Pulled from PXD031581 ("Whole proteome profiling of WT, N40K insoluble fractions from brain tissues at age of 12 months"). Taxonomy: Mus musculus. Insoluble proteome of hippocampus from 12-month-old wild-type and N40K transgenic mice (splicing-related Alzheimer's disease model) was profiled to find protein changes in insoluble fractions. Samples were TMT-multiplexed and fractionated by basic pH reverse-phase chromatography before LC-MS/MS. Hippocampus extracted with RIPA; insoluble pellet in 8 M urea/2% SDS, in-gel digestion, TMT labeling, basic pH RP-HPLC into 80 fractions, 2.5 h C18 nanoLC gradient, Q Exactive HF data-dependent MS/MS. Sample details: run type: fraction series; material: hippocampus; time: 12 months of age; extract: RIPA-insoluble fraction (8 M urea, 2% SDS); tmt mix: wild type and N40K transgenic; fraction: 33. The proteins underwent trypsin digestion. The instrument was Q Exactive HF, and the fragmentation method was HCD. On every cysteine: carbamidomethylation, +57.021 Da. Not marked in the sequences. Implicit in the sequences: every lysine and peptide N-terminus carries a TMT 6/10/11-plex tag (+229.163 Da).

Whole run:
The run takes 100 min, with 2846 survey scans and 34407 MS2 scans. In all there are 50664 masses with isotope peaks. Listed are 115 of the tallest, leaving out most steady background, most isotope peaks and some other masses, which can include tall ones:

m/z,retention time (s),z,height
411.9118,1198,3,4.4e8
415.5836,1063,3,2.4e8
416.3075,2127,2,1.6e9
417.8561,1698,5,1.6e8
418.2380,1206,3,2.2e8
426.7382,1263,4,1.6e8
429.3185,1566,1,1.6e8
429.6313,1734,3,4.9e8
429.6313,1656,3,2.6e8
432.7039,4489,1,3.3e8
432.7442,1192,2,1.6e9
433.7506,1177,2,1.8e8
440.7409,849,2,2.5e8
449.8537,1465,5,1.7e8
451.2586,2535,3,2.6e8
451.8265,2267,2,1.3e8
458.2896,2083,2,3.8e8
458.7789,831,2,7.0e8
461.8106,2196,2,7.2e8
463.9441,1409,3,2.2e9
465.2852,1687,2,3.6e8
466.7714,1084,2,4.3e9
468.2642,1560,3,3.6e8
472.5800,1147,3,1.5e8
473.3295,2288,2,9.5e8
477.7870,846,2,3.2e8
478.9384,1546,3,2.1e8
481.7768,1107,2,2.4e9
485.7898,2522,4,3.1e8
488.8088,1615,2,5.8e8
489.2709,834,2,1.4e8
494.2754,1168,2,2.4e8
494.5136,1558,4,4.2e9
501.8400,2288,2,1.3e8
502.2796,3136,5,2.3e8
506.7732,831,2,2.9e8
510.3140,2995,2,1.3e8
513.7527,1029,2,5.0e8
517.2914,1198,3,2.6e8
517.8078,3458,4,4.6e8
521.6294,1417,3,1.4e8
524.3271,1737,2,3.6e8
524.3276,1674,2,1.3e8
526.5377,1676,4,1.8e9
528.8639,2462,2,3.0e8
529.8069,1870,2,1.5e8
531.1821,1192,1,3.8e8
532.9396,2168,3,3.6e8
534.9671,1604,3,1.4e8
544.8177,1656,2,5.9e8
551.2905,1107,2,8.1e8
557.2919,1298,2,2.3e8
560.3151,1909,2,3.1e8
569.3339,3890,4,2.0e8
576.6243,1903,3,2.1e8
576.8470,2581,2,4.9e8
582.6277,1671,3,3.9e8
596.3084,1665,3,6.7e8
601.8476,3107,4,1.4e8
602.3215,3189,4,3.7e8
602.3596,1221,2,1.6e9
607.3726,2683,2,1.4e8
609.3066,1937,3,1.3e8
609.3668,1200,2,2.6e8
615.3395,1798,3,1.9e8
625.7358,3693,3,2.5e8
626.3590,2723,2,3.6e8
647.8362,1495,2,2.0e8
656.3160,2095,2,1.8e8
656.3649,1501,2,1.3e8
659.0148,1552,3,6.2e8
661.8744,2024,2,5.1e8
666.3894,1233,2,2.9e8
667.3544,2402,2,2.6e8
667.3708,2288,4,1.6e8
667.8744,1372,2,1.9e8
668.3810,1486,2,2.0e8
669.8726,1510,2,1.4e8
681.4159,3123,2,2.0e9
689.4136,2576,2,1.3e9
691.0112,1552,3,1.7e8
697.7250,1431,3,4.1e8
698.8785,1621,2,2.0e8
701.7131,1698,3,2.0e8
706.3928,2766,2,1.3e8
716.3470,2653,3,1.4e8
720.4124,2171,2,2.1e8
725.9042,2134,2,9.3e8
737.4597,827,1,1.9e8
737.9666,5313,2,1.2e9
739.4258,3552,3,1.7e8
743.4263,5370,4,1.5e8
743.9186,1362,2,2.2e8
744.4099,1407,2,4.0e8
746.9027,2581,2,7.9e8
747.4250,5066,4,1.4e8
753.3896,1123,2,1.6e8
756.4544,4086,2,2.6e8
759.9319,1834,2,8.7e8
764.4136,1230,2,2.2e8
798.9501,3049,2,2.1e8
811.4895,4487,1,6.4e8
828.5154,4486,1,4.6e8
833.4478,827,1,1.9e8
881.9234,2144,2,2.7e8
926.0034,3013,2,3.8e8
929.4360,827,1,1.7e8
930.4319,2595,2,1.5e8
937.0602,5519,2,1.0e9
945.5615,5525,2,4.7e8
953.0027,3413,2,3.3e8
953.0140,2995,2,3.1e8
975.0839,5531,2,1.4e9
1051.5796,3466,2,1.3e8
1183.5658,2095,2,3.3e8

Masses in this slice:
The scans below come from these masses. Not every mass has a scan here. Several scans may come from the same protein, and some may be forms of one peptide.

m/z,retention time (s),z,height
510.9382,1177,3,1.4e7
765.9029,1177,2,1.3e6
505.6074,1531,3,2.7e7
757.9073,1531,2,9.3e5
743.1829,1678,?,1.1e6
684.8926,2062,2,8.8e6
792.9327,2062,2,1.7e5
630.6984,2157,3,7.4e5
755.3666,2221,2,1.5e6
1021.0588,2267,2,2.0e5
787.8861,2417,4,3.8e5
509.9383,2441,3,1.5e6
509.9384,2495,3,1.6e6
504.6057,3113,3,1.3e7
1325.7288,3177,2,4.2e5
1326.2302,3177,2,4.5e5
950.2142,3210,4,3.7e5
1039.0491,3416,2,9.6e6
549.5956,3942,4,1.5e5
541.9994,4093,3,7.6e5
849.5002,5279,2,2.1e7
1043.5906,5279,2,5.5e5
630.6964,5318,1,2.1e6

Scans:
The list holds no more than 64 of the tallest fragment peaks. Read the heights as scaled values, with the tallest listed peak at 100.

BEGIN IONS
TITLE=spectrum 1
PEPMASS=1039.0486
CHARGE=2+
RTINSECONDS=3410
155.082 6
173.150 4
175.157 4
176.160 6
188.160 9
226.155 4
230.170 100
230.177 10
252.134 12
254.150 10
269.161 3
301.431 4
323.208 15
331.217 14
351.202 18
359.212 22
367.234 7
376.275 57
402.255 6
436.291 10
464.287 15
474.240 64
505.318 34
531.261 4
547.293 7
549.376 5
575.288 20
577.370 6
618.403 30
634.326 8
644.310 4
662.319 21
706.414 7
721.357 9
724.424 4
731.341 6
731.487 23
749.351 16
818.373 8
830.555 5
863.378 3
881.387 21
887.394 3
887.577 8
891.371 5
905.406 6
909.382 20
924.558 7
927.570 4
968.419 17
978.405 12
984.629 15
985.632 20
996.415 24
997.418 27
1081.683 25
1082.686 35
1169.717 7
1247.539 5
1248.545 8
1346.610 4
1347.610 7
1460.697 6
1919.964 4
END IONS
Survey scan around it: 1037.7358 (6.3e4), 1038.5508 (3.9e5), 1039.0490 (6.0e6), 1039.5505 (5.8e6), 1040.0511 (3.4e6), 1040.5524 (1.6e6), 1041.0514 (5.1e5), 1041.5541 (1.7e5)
First choice: EDTSSCSPPGVLLEK
Confidence: almost certain
Next best: none close
Protein: Rho GTPase-activating protein 39 (Arhgap39, P59281)
Matched peaks: y1 = 376.28, y2 = 505.32, y3 = 618.40, y4 = 731.49, y5 = 830.56, y6 = 887.58, y7 = 984.63, y8 = 1081.68, b1 = 359.21, b2 = 474.24, b3 = 575.29, b4 = 662.32, b5 = 749.35, b6 = 909.38, b7 = 996.42, b10 = 1247.54, b11 = 1346.61, b4-H2O = 644.31, b5-H2O = 731.34, b6-H2O = 891.37, b7-H2O = 978.41, a1 = 331.22, a3 = 547.29, a4 = 634.33, a5 = 721.36, a6 = 881.39, a7 = 968.42, internal-PG = 155.08, internal-PPG = 252.13, internal-PGV = 254.15, internal-PPGV = 351.20, internal-PGVL = 367.23, internal-PPGVL = 464.29, internal-PPGVLL = 577.37, whole tag = 230.17, b7 M+1 = 997.42, b10 M+1 = 1248.55

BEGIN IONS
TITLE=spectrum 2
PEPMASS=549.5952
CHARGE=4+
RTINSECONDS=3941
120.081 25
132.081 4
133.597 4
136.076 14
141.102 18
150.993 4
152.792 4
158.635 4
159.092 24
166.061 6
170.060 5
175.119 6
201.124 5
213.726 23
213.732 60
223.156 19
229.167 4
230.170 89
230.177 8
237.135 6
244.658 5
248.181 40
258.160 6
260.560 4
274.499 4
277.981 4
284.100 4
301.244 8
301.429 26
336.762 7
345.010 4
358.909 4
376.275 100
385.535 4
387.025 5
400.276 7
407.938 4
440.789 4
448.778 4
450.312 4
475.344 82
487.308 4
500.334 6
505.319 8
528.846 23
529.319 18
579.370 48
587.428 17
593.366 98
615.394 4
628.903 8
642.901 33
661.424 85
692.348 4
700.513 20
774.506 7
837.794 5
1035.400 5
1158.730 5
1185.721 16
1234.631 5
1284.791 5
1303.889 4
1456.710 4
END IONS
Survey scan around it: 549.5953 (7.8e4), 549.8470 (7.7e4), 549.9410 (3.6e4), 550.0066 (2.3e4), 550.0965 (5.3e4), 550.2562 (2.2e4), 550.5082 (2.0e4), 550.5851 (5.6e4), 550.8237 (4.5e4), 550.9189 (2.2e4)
First choice: KLPTTGEVHIWVK
Confidence: almost certain
Next best: none close
Protein: Synaptotagmin-like protein 2 (Sytl2, Q99N50)
Matched peaks: y1 = 376.28, y2 = 475.34, y3 = 661.42, y4 = 774.51, b1 = 587.43, b2 = 700.51, b5^2+ = 500.33, b6^2+ = 528.85, b7 = 1185.72, b7^2+ = 593.37, b8 = 1284.79, b8^2+ = 642.90, internal-VH = 237.14, immonium W = 159.09, whole tag = 230.17

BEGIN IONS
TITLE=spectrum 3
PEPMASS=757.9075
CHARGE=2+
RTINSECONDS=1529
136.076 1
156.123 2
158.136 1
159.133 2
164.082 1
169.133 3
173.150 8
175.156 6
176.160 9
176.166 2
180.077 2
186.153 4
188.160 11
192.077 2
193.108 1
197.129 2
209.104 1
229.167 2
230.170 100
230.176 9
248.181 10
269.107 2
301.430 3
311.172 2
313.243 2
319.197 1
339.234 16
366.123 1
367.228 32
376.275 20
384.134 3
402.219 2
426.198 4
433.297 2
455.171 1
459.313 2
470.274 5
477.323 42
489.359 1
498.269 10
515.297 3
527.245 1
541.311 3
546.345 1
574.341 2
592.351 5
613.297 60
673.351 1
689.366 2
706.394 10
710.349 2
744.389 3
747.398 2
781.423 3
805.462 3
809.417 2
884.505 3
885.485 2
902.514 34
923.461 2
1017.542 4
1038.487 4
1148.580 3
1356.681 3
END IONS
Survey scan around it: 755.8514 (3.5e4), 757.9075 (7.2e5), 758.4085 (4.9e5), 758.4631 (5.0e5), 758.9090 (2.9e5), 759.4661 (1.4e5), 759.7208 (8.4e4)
First choice: HMDPVNDTK
Confidence: almost certain
Next best: none close
Protein: Rho GTPase-activating protein 39 (Arhgap39, P59281)
Matched peaks: y1 = 376.28, y2 = 477.32, y3 = 592.35, y4 = 706.39, y5 = 805.46, y6 = 902.51, y7 = 1017.54, y8 = 1148.58, b1 = 367.23, b2 = 498.27, b3 = 613.30, b4 = 710.35, b5 = 809.42, b6 = 923.46, b7 = 1038.49, y2-H2O = 459.31, y3-H2O = 574.34, y4-NH3 = 689.37, y6-H2O = 884.51, y6-NH3 = 885.49, a1 = 339.23, a2 = 470.27, a5 = 781.42, internal-PV-CO = 169.13, internal-PV = 197.13, internal-PVN = 311.17, internal-DPVN = 426.20, internal-PVNDT = 527.25, whole tag = 230.17

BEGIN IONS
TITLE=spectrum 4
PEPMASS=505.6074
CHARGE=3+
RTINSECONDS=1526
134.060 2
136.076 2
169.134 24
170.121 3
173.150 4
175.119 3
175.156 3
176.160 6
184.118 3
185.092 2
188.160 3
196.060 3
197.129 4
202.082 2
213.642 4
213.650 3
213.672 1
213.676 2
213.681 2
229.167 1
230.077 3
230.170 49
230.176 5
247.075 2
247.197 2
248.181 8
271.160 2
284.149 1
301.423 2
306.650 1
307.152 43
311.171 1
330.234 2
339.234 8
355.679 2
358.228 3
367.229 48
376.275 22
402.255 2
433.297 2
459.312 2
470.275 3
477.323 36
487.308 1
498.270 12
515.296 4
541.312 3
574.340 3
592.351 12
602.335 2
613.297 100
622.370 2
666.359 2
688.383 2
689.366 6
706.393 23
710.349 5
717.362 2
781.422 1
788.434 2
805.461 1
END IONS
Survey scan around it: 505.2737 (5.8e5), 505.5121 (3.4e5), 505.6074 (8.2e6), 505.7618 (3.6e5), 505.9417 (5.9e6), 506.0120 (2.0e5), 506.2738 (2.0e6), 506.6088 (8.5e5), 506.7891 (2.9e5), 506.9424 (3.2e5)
Same neutral mass as scan 3, at another charge and at about the same time. Recurring here: that scan's b2, b3, b4, y1, y2, y3, y4 and y5.
First choice: HMDPVNDTK
Confidence: almost certain
Next best: none close
Protein: Rho GTPase-activating protein 39 (Arhgap39, P59281)
Matched peaks: y1 = 376.28, y2 = 477.32, y3 = 592.35, y4 = 706.39, y5 = 805.46, b1 = 367.23, b1^2+ = 184.12, b2 = 498.27, b3 = 613.30, b3^2+ = 307.15, b4 = 710.35, b4^2+ = 355.68, y2-H2O = 459.31, y3-H2O = 574.34, y4-H2O = 688.38, y4-NH3 = 689.37, y5-NH3 = 788.43, a1 = 339.23, a2 = 470.28, internal-PV-CO = 169.13, internal-PV = 197.13, internal-ND-CO = 202.08, internal-ND = 230.08, internal-MD = 247.08, internal-PVN = 311.17, whole tag = 230.17

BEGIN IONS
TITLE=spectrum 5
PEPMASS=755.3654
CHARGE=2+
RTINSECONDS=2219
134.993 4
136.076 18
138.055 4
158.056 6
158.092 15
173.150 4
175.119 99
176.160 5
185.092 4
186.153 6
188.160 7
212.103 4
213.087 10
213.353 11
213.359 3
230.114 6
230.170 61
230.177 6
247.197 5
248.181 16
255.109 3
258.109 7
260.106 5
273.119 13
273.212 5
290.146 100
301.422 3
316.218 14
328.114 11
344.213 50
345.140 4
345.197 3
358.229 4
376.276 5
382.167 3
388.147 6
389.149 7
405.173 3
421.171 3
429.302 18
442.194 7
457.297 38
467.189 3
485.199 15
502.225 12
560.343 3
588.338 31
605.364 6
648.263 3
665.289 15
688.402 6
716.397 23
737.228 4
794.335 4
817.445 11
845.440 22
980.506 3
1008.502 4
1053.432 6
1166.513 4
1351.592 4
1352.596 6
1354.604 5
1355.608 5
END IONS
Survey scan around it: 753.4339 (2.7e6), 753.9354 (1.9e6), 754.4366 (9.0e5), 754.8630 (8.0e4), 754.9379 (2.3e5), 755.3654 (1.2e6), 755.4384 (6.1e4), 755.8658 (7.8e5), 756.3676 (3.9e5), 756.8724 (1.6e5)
First choice: NLMQEYPDDR
Confidence: almost certain
Next best: none close
Protein: RAS protein activator like 2 (Rasal2, E9PW37)
Matched peaks: y1 = 175.12, y2 = 290.15, y3 = 405.17, y4 = 502.23, y5 = 665.29, y6 = 794.34, y8 = 1053.43, y9 = 1166.51, b1 = 344.21, b2 = 457.30, b3 = 588.34, b4 = 716.40, b5 = 845.44, b6 = 1008.50, y1-NH3 = 158.09, y2-NH3 = 273.12, y3-NH3 = 388.15, y4-NH3 = 485.20, y5-NH3 = 648.26, a1 = 316.22, a2 = 429.30, a3 = 560.34, a4 = 688.40, a5 = 817.45, a6 = 980.51, internal-PD-CO = 185.09, internal-PD = 213.09, internal-QE-CO = 230.11, internal-QE = 258.11, internal-MQ = 260.11, internal-PDD = 328.11, internal-MQE = 389.15, internal-QEY = 421.17, immonium Y = 136.08, whole tag = 230.17

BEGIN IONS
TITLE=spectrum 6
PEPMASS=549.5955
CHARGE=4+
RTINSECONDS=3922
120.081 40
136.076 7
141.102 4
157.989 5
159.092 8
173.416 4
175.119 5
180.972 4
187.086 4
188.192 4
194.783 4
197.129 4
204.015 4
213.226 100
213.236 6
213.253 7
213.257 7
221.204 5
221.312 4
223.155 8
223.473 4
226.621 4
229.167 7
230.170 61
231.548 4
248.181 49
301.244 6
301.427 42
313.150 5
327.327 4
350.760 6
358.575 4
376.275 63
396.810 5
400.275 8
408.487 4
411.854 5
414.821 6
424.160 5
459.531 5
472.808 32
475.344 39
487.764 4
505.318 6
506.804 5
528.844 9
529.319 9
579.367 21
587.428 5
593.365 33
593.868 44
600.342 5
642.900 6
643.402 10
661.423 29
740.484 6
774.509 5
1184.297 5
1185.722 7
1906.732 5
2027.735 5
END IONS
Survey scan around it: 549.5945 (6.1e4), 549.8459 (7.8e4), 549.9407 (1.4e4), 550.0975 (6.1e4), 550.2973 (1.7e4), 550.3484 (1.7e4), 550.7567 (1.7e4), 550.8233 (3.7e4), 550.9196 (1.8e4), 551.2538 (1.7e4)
The same precursor as scan 2 and at about the same time. The peaks in common include that scan's b6^2+, b7, b7^2+, b8^2+, y1, y2, y3 and y4.
First choice: KLPTTGEVHIWVK
Confidence: almost certain
Next best: none close
Protein: Synaptotagmin-like protein 2 (Sytl2, Q99N50)
Matched peaks: y1 = 376.28, y2 = 475.34, y3 = 661.42, y4 = 774.51, b1 = 587.43, b2^2+ = 350.76, b6^2+ = 528.84, b7 = 1185.72, b7^2+ = 593.37, b8^2+ = 642.90, immonium W = 159.09, whole tag = 230.17, b7^2+ M+1 = 593.87

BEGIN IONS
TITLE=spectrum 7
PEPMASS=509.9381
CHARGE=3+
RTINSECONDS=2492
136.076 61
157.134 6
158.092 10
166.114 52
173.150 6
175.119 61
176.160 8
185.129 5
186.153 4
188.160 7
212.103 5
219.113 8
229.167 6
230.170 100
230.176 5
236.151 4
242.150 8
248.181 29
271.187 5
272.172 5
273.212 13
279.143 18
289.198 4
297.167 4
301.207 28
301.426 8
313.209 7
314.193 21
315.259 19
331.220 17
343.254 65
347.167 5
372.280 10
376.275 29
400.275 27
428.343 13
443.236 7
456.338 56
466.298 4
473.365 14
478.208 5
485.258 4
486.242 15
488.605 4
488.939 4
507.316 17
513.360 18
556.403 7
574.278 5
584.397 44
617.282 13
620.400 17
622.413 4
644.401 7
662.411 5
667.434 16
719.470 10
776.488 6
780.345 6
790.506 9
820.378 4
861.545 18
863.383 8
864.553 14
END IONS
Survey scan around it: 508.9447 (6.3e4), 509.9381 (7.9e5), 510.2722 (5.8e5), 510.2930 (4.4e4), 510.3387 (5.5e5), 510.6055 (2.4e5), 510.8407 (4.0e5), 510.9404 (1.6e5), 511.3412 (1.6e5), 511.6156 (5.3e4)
First choice: LIQM(+15.99)YMGDRR
Confidence: almost certain
Next best: none close
Protein: Rho GTPase-activating protein 39 (Arhgap39, P59281)
Matched peaks: y1 = 175.12, y2 = 331.22, y2^2+ = 166.11, b1 = 343.25, b2 = 456.34, b3 = 584.40, y1-NH3 = 158.09, y2-H2O = 313.21, y2-NH3 = 314.19, y4-H2O = 485.26, y4-NH3 = 486.24, y5-NH3 = 617.28, y6-NH3 = 780.35, b4-CH4SO = 667.43, a1 = 315.26, a2 = 428.34, a3 = 556.40, p-CH4SO^3+ = 488.61, internal-IQ = 242.15, immonium Y = 136.08, whole tag = 230.17, p-CH4SO^3+ M+1 = 488.94

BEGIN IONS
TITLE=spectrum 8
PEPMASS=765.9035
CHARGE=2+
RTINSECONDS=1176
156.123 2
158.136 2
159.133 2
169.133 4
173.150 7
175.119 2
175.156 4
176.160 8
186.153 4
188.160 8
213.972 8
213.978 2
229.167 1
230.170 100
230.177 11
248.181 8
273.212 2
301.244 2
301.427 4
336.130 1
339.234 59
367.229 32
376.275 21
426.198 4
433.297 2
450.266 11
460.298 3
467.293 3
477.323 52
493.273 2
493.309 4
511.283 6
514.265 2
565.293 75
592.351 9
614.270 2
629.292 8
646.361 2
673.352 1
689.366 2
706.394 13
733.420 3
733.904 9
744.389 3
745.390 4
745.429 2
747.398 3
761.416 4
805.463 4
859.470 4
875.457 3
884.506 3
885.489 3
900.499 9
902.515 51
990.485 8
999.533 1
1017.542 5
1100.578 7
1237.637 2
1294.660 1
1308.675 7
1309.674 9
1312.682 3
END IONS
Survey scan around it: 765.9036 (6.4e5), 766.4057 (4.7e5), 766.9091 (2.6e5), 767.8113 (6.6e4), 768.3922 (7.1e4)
Compared with scan 3, the neutral mass is about 15.99 Da heavier. Recurring here: that scan's b1, y1, y2, y3, y4, y5, y6 and y7. Moved by the same mass: that scan's b2 to 514.27, b3 to 629.29.
First choice: HM(+15.99)DPVNDTK
Confidence: almost certain
Next best: none close
Protein: Rho GTPase-activating protein 39 (Arhgap39, P59281)
Matched peaks: y1 = 376.28, y2 = 477.32, y3 = 592.35, y4 = 706.39, y5 = 805.46, y6 = 902.52, y7 = 1017.54, b1 = 367.23, b2 = 514.27, b3 = 629.29, y2-NH3 = 460.30, y4-NH3 = 689.37, y6-H2O = 884.51, y6-NH3 = 885.49, y7-H2O = 999.53, y8-CH4SO = 1100.58, b2-CH4SO = 450.27, b3-CH4SO = 565.29, b5-CH4SO = 761.42, b6-CH4SO = 875.46, b7-CH4SO = 990.49, a1 = 339.23, p-CH4SO^2+ = 733.90, internal-DPVN = 426.20, whole tag = 230.17

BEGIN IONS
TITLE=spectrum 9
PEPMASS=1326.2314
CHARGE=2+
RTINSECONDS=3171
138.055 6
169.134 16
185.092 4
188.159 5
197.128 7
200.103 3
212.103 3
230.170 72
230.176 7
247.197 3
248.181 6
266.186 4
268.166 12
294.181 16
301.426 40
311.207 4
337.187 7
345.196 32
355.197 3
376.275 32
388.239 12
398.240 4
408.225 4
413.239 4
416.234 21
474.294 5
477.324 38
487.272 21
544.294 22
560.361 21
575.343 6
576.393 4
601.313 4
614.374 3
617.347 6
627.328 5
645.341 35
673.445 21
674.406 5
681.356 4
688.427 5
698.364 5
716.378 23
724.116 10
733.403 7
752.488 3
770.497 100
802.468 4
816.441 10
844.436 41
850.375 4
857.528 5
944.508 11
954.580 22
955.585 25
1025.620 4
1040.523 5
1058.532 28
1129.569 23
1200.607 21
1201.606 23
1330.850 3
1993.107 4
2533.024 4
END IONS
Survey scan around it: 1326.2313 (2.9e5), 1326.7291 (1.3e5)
First choice: DAAGTAQVDAAPVASAAPSPPVTK picked at isotope +1
Confidence: almost certain
Next best: none close
Protein: Tubulin-specific chaperone C (Tbcc, A0A0R4J0M1)
Matched peaks: y1 = 376.28, y2 = 477.32, y3 = 576.39, y4 = 673.45, y5 = 770.50, y6 = 857.53, y7 = 954.58, y8 = 1025.62, b1 = 345.20, b2 = 416.23, b3 = 487.27, b4 = 544.29, b5 = 645.34, b6 = 716.38, b7 = 844.44, b9 = 1058.53, b10 = 1129.57, b11 = 1200.61, y5-H2O = 752.49, b5-H2O = 627.33, b6-H2O = 698.36, b9-H2O = 1040.52, a2 = 388.24, a5 = 617.35, a7 = 816.44, internal-PV-CO = 169.13, internal-PS = 185.09, internal-PV = 197.13, internal-AQ = 200.10, internal-APV = 268.17, internal-PPV = 294.18, internal-PVAS = 355.20, whole tag = 230.17, y7 M+1 = 955.59, b11 M+1 = 1201.61

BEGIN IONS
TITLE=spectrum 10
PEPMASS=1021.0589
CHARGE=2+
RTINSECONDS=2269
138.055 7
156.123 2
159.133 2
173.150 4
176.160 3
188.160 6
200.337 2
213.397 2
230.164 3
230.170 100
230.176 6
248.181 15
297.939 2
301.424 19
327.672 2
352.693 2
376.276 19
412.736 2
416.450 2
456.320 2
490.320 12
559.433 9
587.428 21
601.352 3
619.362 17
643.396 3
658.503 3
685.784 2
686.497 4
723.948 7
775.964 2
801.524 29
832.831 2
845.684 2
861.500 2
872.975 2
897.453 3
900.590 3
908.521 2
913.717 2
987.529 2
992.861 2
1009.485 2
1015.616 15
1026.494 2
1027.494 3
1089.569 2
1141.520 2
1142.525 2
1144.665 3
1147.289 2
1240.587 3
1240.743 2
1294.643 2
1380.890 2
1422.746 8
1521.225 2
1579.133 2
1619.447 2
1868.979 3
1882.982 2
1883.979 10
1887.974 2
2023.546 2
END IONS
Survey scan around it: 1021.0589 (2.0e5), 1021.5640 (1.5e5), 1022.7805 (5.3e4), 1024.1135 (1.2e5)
First choice: KVDVDEYDENK
Confidence: almost certain
Next best: none close
Protein: Actin-related protein 2/3 complex subunit 5 (Arpc5, Q9CPW4)
Matched peaks: y1 = 376.28, y2 = 490.32, y3 = 619.36, y5 = 897.45, y6 = 1026.49, y7 = 1141.52, y8 = 1240.59, b1 = 587.43, b2 = 686.50, b3 = 801.52, b4 = 900.59, b5 = 1015.62, b6 = 1144.67, b8 = 1422.75, y3-H2O = 601.35, a1 = 559.43, a2 = 658.50, whole tag = 230.17, y6 M+1 = 1027.49, y7 M+1 = 1142.53

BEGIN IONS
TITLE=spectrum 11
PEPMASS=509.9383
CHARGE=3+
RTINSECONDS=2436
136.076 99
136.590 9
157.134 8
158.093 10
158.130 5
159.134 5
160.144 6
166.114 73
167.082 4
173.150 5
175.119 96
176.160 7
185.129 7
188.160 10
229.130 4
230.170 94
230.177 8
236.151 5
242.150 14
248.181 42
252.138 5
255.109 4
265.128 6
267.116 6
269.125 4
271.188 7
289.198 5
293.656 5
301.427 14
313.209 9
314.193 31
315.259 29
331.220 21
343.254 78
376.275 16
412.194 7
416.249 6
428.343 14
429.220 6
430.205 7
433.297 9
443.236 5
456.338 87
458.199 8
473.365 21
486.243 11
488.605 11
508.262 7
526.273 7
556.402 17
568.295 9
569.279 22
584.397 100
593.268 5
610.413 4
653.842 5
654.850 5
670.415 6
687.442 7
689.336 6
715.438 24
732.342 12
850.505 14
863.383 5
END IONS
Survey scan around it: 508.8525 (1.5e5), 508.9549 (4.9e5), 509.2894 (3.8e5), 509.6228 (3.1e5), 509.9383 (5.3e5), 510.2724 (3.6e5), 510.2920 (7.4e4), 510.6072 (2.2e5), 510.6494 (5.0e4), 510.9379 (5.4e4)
The same precursor as scan 7. A modification may sit on another residue here, which would move the fragments between the two sites. Recurring here: scan 7's b1, b2, b3, y1, y2 and y2^2+.
First choice: LIQMYM(+15.99)GDRR
Confidence: highly likely
Next best: none close
Protein: Rho GTPase-activating protein 39 (Arhgap39, P59281)
Matched peaks: y1 = 175.12, y2 = 331.22, y2^2+ = 166.11, y4^2+ = 252.14, b1 = 343.25, b2 = 456.34, b3 = 584.40, b4 = 715.44, y1-NH3 = 158.09, y2-H2O = 313.21, y2-NH3 = 314.19, y3-NH3 = 429.22, y4-NH3 = 486.24, a1 = 315.26, a2 = 428.34, a3 = 556.40, a4 = 687.44, p-CH4SO^3+ = 488.61, internal-IQ = 242.15, immonium Y = 136.08, whole tag = 230.17

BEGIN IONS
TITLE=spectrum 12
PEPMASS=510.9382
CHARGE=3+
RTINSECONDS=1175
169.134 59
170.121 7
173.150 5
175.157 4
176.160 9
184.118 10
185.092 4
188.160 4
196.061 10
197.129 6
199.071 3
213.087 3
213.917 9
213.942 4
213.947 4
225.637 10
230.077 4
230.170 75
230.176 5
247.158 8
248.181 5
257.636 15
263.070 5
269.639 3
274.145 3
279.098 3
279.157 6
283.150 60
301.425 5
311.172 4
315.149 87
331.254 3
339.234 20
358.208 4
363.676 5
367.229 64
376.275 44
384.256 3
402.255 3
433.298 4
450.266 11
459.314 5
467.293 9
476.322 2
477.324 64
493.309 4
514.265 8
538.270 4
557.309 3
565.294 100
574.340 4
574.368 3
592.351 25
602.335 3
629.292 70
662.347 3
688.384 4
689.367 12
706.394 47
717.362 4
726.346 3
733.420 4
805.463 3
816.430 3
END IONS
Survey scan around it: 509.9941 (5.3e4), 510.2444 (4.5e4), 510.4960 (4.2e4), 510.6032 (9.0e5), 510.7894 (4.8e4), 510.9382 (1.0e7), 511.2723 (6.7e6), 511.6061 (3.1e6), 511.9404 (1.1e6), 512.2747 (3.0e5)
Same neutral mass as scan 8, at another charge and at about the same time. The peaks in common include scan 8's b1, b2, b3, y1, y2, y3, y4 and y5.
First choice: HM(+15.99)DPVNDTK
Confidence: almost certain
Next best: none close
Protein: Rho GTPase-activating protein 39 (Arhgap39, P59281)
Matched peaks: y1 = 376.28, y2 = 477.32, y3 = 592.35, y4 = 706.39, y5 = 805.46, b1 = 367.23, b1^2+ = 184.12, b2 = 514.27, b2^2+ = 257.64, b3 = 629.29, b3^2+ = 315.15, b4 = 726.35, b4^2+ = 363.68, y2-H2O = 459.31, y3-H2O = 574.34, y4-H2O = 688.38, y4-NH3 = 689.37, b2-CH4SO = 450.27, b3-CH4SO = 565.29, b4-CH4SO = 662.35, a1 = 339.23, internal-PV-CO = 169.13, internal-DP-CO = 185.09, internal-PV = 197.13, internal-DP = 213.09, internal-ND = 230.08, internal-M(+15.99)D = 263.07, internal-PVN = 311.17, whole tag = 230.17

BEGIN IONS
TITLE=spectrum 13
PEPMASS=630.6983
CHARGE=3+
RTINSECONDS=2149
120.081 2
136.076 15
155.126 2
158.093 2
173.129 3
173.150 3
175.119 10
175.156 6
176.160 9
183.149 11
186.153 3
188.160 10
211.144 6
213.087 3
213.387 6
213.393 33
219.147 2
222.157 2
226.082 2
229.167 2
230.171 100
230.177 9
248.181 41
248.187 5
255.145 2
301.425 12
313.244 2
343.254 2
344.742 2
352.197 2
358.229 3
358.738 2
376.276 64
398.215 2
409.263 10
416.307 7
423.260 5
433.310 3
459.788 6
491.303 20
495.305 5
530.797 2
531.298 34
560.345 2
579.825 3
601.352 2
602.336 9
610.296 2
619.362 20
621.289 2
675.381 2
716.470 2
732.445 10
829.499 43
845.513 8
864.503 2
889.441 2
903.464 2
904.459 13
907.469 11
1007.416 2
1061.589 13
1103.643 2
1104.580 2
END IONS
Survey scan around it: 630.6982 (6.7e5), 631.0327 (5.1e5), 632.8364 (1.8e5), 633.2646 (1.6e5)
First choice: KEETDPLQDK
Confidence: almost certain
Next best: none close
Protein: Protein FAM210A (Fam210a, Q8BGY7)
Matched peaks: y1 = 376.28, y2 = 491.30, y3 = 619.36, y4 = 732.45, y5 = 829.50, b2 = 716.47, b2^2+ = 358.74, b3 = 845.51, b3^2+ = 423.26, b5 = 1061.59, b5^2+ = 531.30, b6^2+ = 579.83, y3-H2O = 601.35, y3-NH3 = 602.34, whole tag = 230.17

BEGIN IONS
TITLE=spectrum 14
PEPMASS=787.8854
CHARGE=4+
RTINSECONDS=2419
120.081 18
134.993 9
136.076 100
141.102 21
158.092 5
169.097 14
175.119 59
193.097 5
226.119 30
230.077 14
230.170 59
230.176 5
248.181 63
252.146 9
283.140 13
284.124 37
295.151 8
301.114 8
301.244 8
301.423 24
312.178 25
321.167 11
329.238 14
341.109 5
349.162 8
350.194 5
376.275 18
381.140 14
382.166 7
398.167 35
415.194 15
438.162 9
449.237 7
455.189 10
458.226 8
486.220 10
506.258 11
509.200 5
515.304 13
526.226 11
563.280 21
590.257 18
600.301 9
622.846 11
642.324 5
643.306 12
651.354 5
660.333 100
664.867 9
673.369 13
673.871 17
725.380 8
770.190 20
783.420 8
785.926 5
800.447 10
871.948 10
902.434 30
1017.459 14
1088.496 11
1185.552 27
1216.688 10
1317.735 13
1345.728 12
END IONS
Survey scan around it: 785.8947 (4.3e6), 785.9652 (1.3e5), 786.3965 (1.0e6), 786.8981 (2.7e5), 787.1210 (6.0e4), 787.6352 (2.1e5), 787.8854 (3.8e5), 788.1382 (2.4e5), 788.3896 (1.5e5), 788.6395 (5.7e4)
First choice: VADREPSFLTPQGN(+0.98)GYPADNQPGGHHR picked at isotope +1
Confidence: highly likely
Next best: none close
Protein: Rho GTPase-activating protein 39 (Arhgap39, P59281)
Matched peaks: y1 = 175.12, y2 = 312.18, y3 = 449.24, y4 = 506.26, y5 = 563.28, y6 = 660.33, y8 = 902.43, y9 = 1017.46, y10 = 1088.50, y11 = 1185.55, b1 = 329.24, b3 = 515.30, b5 = 800.45, b9^2+ = 622.85, b10 = 1345.73, b10^2+ = 673.37, b12^2+ = 785.93, b14^2+ = 871.95, y1-NH3 = 158.09, y2-NH3 = 295.15, y6-NH3 = 643.31, b5-NH3 = 783.42, a1 = 301.24, a10 = 1317.74, internal-PA-CO = 141.10, internal-PA = 169.10, internal-PQ = 226.12, internal-DN = 230.08, internal-PQG = 283.14, internal-PAD = 284.12, internal-QGN(+0.98) = 301.11, internal-PGGH = 349.16, internal-PQGN(+0.98) = 398.17, internal-DNQP = 455.19, internal-PGGHH = 486.22, internal-PADNQ = 526.23, immonium F = 120.08, immonium Y = 136.08, whole tag = 230.17, b10^2+ M+1 = 673.87

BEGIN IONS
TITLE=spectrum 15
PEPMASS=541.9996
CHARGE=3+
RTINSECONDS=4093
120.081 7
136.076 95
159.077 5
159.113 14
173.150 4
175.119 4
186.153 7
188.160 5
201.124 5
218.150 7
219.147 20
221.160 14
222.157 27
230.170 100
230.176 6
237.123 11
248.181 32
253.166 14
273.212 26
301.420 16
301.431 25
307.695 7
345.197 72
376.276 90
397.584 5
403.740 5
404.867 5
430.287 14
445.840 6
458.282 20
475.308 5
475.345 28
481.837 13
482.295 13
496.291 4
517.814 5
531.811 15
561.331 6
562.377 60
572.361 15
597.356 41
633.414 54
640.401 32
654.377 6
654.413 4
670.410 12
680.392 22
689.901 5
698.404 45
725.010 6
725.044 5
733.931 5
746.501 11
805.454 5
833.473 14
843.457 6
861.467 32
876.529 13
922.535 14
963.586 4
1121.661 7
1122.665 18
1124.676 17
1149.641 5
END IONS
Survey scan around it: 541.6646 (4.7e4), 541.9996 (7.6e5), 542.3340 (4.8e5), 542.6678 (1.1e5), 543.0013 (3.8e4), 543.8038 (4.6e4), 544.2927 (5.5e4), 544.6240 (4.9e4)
First choice: DLRTYLASVK
Confidence: almost certain
Next best: none close
Protein: Myc box-dependent-interacting protein 1 (Bin1, O08539)
Matched peaks: y1 = 376.28, y2 = 475.35, y3 = 562.38, y4 = 633.41, y5 = 746.50, y9^2+ = 640.40, b1 = 345.20, b2 = 458.28, b3^2+ = 307.70, b6^2+ = 496.29, b7^2+ = 531.81, b8 = 1149.64, b3-NH3 = 597.36, b4-NH3 = 698.40, b5-NH3 = 861.47, a2 = 430.29, internal-AS = 159.08, immonium Y = 136.08, whole tag = 230.17

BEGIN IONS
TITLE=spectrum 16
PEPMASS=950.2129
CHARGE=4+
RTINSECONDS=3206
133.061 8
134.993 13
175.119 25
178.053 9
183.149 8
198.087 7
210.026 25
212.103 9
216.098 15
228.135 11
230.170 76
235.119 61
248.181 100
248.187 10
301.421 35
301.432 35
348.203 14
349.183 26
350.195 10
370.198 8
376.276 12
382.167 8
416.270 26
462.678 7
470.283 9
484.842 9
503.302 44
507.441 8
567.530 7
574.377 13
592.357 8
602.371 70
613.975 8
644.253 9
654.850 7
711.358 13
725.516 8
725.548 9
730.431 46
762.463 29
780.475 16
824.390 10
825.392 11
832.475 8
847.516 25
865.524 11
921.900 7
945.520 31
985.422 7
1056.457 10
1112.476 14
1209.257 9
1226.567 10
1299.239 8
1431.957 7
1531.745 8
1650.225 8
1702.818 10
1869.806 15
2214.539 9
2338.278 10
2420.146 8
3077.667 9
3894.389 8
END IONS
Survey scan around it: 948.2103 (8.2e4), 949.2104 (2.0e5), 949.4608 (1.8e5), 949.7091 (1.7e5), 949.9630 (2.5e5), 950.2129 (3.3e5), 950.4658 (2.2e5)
First choice: SVSVQTNLASPEPHLHPSQ(+0.98)SEDLGACAQFESSR picked at isotope +2
Confidence: about even
Next best: SVSVQTNLASPEPHLHPSQSEDLGACAQFESSR picked at isotope +3 (less likely)
Protein: Rho GTPase-activating protein 39 (Arhgap39, P59281)
Matched peaks (best match): y1 = 175.12, y3 = 349.18, y7 = 824.39, y10 = 1112.48, y17 = 1869.81, b2 = 416.27, b3 = 503.30, b4 = 602.37, b5 = 730.43, b7 = 945.52, a4 = 574.38, internal-PHL = 348.20, internal-PEPHLH = 711.36, whole tag = 230.17, y7 M+1 = 825.39

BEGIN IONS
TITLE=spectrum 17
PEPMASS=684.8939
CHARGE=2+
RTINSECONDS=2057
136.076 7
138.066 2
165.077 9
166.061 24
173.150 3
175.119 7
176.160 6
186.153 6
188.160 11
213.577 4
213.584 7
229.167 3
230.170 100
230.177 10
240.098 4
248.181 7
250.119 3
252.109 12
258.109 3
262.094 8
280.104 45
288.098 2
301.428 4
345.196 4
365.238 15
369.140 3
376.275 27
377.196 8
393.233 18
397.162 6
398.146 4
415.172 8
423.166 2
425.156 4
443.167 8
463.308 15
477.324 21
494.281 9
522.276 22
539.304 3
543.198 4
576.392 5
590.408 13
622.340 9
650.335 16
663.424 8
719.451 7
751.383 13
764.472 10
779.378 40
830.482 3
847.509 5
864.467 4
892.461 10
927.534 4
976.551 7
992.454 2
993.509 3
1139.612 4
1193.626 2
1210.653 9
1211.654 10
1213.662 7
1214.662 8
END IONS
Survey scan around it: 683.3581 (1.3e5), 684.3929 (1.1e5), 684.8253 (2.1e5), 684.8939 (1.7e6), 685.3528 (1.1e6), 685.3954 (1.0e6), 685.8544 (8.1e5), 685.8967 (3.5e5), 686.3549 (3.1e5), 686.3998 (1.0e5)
First choice: YEQEITK
Confidence: almost certain
Next best: none close
Protein: RAS protein activator like 2 (Rasal2, E9PW37)
Matched peaks: y1 = 376.28, y2 = 477.32, y3 = 590.41, y4 = 719.45, y5 = 847.51, y6 = 976.55, b1 = 393.23, b2 = 522.28, b3 = 650.34, b4 = 779.38, b5 = 892.46, b6 = 993.51, y5-NH3 = 830.48, a1 = 365.24, a2 = 494.28, a3 = 622.34, a4 = 751.38, a5 = 864.47, immonium Y = 136.08, whole tag = 230.17

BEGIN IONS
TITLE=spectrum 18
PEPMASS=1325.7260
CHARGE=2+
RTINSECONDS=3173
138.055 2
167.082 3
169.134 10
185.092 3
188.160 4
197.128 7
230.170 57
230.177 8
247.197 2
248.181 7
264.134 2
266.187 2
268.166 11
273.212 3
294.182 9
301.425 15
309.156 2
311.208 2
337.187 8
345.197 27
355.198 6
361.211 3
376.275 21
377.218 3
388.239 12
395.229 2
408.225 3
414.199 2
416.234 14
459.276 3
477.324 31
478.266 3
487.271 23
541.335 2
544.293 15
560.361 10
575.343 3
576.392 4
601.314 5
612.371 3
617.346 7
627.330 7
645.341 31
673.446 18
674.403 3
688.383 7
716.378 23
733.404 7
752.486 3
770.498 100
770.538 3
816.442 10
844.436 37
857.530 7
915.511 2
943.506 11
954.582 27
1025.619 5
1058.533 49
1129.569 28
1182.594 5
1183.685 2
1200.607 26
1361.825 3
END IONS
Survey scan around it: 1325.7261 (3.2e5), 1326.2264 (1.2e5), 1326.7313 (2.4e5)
First choice: DAAGTAQVDAAPVASAAPSPPVTK
Confidence: almost certain
Next best: none close
Protein: Tubulin-specific chaperone C (Tbcc, A0A0R4J0M1)
Matched peaks: y1 = 376.28, y2 = 477.32, y3 = 576.39, y4 = 673.45, y5 = 770.50, y6 = 857.53, y7 = 954.58, y8 = 1025.62, y10 = 1183.69, b1 = 345.20, b2 = 416.23, b3 = 487.27, b4 = 544.29, b5 = 645.34, b6 = 716.38, b7 = 844.44, b8 = 943.51, b9 = 1058.53, b10 = 1129.57, b11 = 1200.61, y5-H2O = 752.49, b5-H2O = 627.33, b11-H2O = 1182.59, a2 = 388.24, a3 = 459.28, a5 = 617.35, a6 = 688.38, a7 = 816.44, a8 = 915.51, internal-PS-H2O = 167.08, internal-PV-CO = 169.13, internal-PS = 185.09, internal-PV = 197.13, internal-APV = 268.17, internal-PPV = 294.18, internal-PVAS = 355.20, internal-PPVT = 395.23, internal-AQVD = 414.20, internal-PSPPV = 478.27, whole tag = 230.17

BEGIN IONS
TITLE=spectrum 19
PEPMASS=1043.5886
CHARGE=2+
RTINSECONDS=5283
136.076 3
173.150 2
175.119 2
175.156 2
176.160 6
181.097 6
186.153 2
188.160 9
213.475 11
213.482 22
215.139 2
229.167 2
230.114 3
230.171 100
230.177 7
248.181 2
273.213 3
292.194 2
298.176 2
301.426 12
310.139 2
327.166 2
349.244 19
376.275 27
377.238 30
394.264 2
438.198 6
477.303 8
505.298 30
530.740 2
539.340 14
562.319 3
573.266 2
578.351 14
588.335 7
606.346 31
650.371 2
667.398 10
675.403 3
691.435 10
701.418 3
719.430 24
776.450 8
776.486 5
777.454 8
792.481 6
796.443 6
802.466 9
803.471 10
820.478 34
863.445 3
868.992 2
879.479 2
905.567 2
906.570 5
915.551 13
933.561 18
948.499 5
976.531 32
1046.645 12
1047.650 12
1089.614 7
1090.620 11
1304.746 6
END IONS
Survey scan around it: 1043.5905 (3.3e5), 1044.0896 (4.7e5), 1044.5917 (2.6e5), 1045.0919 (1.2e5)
First choice: FQTITILPM(+15.99)EQYK
Confidence: almost certain
Next best: none close
Protein: RAS protein activator like 2 (Rasal2, E9PW37)
Matched peaks: y1 = 376.28, y2 = 539.34, y3 = 667.40, y4 = 796.44, b1 = 377.24, b2 = 505.30, b3 = 606.35, b4 = 719.43, b5 = 820.48, b6 = 933.56, b7 = 1046.65, y3-NH3 = 650.37, y5-CH4SO = 879.48, y6-CH4SO = 976.53, y7-CH4SO = 1089.61, b3-H2O = 588.34, b4-H2O = 701.42, b5-H2O = 802.47, b6-H2O = 915.55, a1 = 349.24, a2 = 477.30, a3 = 578.35, a4 = 691.44, a5 = 792.48, a6 = 905.57, internal-TI = 215.14, internal-QT = 230.11, immonium Y = 136.08, whole tag = 230.17, b7 M+1 = 1047.65

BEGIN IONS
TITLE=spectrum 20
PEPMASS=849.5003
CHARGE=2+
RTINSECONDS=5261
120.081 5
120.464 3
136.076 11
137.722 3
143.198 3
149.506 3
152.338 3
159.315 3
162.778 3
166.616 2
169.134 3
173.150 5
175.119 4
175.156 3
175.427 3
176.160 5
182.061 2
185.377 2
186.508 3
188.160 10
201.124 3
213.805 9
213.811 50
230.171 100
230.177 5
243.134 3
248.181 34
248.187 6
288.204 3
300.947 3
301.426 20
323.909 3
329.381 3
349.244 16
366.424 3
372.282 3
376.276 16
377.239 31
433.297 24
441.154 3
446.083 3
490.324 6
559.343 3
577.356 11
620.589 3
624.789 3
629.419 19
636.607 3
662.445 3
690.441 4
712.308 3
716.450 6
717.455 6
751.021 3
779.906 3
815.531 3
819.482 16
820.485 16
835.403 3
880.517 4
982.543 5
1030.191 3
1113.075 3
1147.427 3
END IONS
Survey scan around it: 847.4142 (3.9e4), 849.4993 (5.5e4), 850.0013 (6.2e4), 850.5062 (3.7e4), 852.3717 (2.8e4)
First choice: FLSLEYSPVGK
Confidence: almost certain
Next best: none close
Protein: Rho GTPase-activating protein 39 (Arhgap39, P59281)
Matched peaks: y1 = 376.28, y2 = 433.30, y4 = 629.42, y5 = 716.45, b1 = 377.24, b2 = 490.32, b3 = 577.36, b4 = 690.44, b5 = 819.48, b6 = 982.54, b3-H2O = 559.34, a1 = 349.24, a4 = 662.45, immonium F = 120.08, immonium Y = 136.08, whole tag = 230.17, b5 M+1 = 820.49

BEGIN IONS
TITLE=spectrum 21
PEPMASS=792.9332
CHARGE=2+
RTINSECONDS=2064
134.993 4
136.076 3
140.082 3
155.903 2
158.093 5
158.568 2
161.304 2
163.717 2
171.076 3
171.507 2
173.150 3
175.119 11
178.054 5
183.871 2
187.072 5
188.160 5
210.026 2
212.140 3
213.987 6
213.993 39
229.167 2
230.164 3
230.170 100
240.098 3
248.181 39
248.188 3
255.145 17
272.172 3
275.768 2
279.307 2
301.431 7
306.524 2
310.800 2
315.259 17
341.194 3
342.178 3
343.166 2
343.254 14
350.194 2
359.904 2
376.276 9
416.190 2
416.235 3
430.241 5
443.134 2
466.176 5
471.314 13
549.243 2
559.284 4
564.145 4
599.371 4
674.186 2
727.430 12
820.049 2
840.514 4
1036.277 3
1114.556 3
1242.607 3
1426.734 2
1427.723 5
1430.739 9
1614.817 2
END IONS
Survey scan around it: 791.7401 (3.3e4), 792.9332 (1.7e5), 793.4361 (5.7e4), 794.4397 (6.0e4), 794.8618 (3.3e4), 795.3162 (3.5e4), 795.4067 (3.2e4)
First choice: IQQQLGEEASPR
Confidence: almost certain
Next best: none close
Protein: Rho guanine nucleotide exchange factor 40 (Arhgef40, Q3UPH7)
Matched peaks: y1 = 175.12, y2 = 272.17, y4 = 430.24, y5 = 559.28, y10 = 1114.56, y11 = 1242.61, b1 = 343.25, b2 = 471.31, b3 = 599.37, b4 = 727.43, b5 = 840.51, y1-NH3 = 158.09, y2-NH3 = 255.15, y3-H2O = 341.19, y3-NH3 = 342.18, a1 = 315.26, whole tag = 230.17

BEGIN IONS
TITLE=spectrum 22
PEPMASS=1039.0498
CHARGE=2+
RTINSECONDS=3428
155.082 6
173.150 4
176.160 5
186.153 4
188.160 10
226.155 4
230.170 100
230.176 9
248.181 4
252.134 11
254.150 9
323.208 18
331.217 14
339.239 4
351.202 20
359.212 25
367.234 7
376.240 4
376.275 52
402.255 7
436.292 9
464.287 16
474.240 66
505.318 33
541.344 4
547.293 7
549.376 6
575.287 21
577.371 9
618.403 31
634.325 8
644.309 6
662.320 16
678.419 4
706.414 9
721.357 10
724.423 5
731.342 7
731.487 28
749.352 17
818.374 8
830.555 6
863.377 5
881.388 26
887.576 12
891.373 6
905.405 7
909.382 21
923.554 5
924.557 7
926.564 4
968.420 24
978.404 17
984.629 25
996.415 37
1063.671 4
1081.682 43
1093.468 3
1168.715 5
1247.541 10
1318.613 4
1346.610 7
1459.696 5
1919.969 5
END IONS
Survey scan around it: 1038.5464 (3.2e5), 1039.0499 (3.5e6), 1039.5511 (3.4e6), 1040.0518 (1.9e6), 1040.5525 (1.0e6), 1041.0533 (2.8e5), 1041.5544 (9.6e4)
Same precursor as scan 1 and at about the same time. Shared peaks include scan 1's y1, y2, y3, y4, y5, y6, y7 and y8.
First choice: EDTSSCSPPGVLLEK
Confidence: almost certain
Next best: none close
Protein: Rho GTPase-activating protein 39 (Arhgap39, P59281)
Matched peaks: y1 = 376.28, y2 = 505.32, y3 = 618.40, y4 = 731.49, y5 = 830.56, y6 = 887.58, y7 = 984.63, y8 = 1081.68, y8^2+ = 541.34, y9 = 1168.72, b1 = 359.21, b2 = 474.24, b3 = 575.29, b4 = 662.32, b5 = 749.35, b6 = 909.38, b7 = 996.42, b8 = 1093.47, b10 = 1247.54, b11 = 1346.61, b12 = 1459.70, y8-H2O = 1063.67, b4-H2O = 644.31, b5-H2O = 731.34, b6-H2O = 891.37, b7-H2O = 978.40, a1 = 331.22, a3 = 547.29, a4 = 634.33, a5 = 721.36, a6 = 881.39, a7 = 968.42, a11 = 1318.61, internal-PG = 155.08, internal-PPG = 252.13, internal-PGV = 254.15, internal-PPGV = 351.20, internal-PGVL = 367.23, internal-PPGVL = 464.29, internal-PPGVLL = 577.37, whole tag = 230.17

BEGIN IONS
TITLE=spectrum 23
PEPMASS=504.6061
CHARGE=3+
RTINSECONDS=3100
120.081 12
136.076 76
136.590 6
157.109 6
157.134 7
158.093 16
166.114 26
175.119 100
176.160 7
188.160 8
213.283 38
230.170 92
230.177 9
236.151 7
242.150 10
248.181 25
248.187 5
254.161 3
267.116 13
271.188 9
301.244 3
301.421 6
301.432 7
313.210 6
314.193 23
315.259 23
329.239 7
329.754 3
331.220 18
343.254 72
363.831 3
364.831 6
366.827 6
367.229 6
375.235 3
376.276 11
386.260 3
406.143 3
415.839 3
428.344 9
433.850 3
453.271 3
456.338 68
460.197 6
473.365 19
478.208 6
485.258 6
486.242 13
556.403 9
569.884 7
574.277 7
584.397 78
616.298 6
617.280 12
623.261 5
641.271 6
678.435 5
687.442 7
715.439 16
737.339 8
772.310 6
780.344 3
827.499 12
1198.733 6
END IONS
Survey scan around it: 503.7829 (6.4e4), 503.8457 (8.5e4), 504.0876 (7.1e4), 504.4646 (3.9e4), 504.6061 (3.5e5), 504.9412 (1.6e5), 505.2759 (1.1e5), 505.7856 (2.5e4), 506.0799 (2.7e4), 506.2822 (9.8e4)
Compared with scan 7, this peptide measures about 16.00 Da lighter. Shared peaks include that scan's b1, b2, b3, y1, y2 and y2^2+.
First choice: LIQMYMGDRR
Confidence: almost certain
Next best: none close
Protein: Rho GTPase-activating protein 39 (Arhgap39, P59281)
Matched peaks: y1 = 175.12, y2 = 331.22, y2^2+ = 166.11, b1 = 343.25, b2 = 456.34, b3 = 584.40, b4 = 715.44, y1-H2O = 157.11, y1-NH3 = 158.09, y2-H2O = 313.21, y2-NH3 = 314.19, y4-H2O = 485.26, y4-NH3 = 486.24, y5-H2O = 616.30, y5-NH3 = 617.28, y6-NH3 = 780.34, a1 = 315.26, a2 = 428.34, a3 = 556.40, a4 = 687.44, internal-IQ = 242.15, internal-MGDR = 460.20, immonium Y = 136.08, whole tag = 230.17

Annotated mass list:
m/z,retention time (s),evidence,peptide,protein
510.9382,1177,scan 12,HM(+15.99)DPVNDTK,Arhgap39
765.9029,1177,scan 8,HM(+15.99)DPVNDTK,Arhgap39
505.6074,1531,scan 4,HMDPVNDTK,Arhgap39
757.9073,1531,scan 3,HMDPVNDTK,Arhgap39
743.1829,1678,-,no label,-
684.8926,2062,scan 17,YEQEITK,Rasal2
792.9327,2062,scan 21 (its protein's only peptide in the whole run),IQQQLGEEASPR,Arhgef40 (rests on one peptide)
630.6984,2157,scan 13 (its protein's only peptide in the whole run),KEETDPLQDK,Fam210a (rests on one peptide)
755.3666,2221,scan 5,NLMQEYPDDR,Rasal2
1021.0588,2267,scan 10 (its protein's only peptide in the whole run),KVDVDEYDENK,Arpc5 (rests on one peptide)
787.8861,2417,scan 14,VADREPSFLTPQGN(+0.98)GYPADNQPGGHHR picked at isotope +1,Arhgap39
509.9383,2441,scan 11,LIQMYM(+15.99)GDRR,Arhgap39
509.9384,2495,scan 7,LIQM(+15.99)YMGDRR,Arhgap39
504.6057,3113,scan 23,LIQMYMGDRR,Arhgap39
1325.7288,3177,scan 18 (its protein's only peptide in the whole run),DAAGTAQVDAAPVASAAPSPPVTK,Tbcc (rests on one peptide)
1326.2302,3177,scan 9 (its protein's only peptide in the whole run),DAAGTAQVDAAPVASAAPSPPVTK picked at isotope +1,Tbcc (rests on one peptide)
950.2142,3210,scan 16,SVSVQTNLASPEPHLHPSQ(+0.98)SEDLGACAQFESSR picked at isotope +2 (uncertain),Arhgap39
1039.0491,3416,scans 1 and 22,EDTSSCSPPGVLLEK,Arhgap39
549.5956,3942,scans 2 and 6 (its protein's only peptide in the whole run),KLPTTGEVHIWVK,Sytl2 (rests on one peptide)
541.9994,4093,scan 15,DLRTYLASVK,Bin1
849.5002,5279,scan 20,FLSLEYSPVGK,Arhgap39
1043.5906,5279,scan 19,FQTITILPM(+15.99)EQYK,Rasal2
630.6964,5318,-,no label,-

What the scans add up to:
- Scans 1, 3, 4, 7, 8, 11, 12, 14, 16, 20, 22 and 23: 6 peptides of Rho GTPase-activating protein 39 (Arhgap39, P59281). These scans cover residues 163-177, 213-239, 378-388, 628-660, 742-751 and 825-833 of its 1107 residues.
- Scans 5, 17 and 19: 3 peptides of RAS protein activator like 2 (Rasal2, E9PW37). These scans cover residues 437-449, 640-649 and 1136-1142 of its 1286 residues.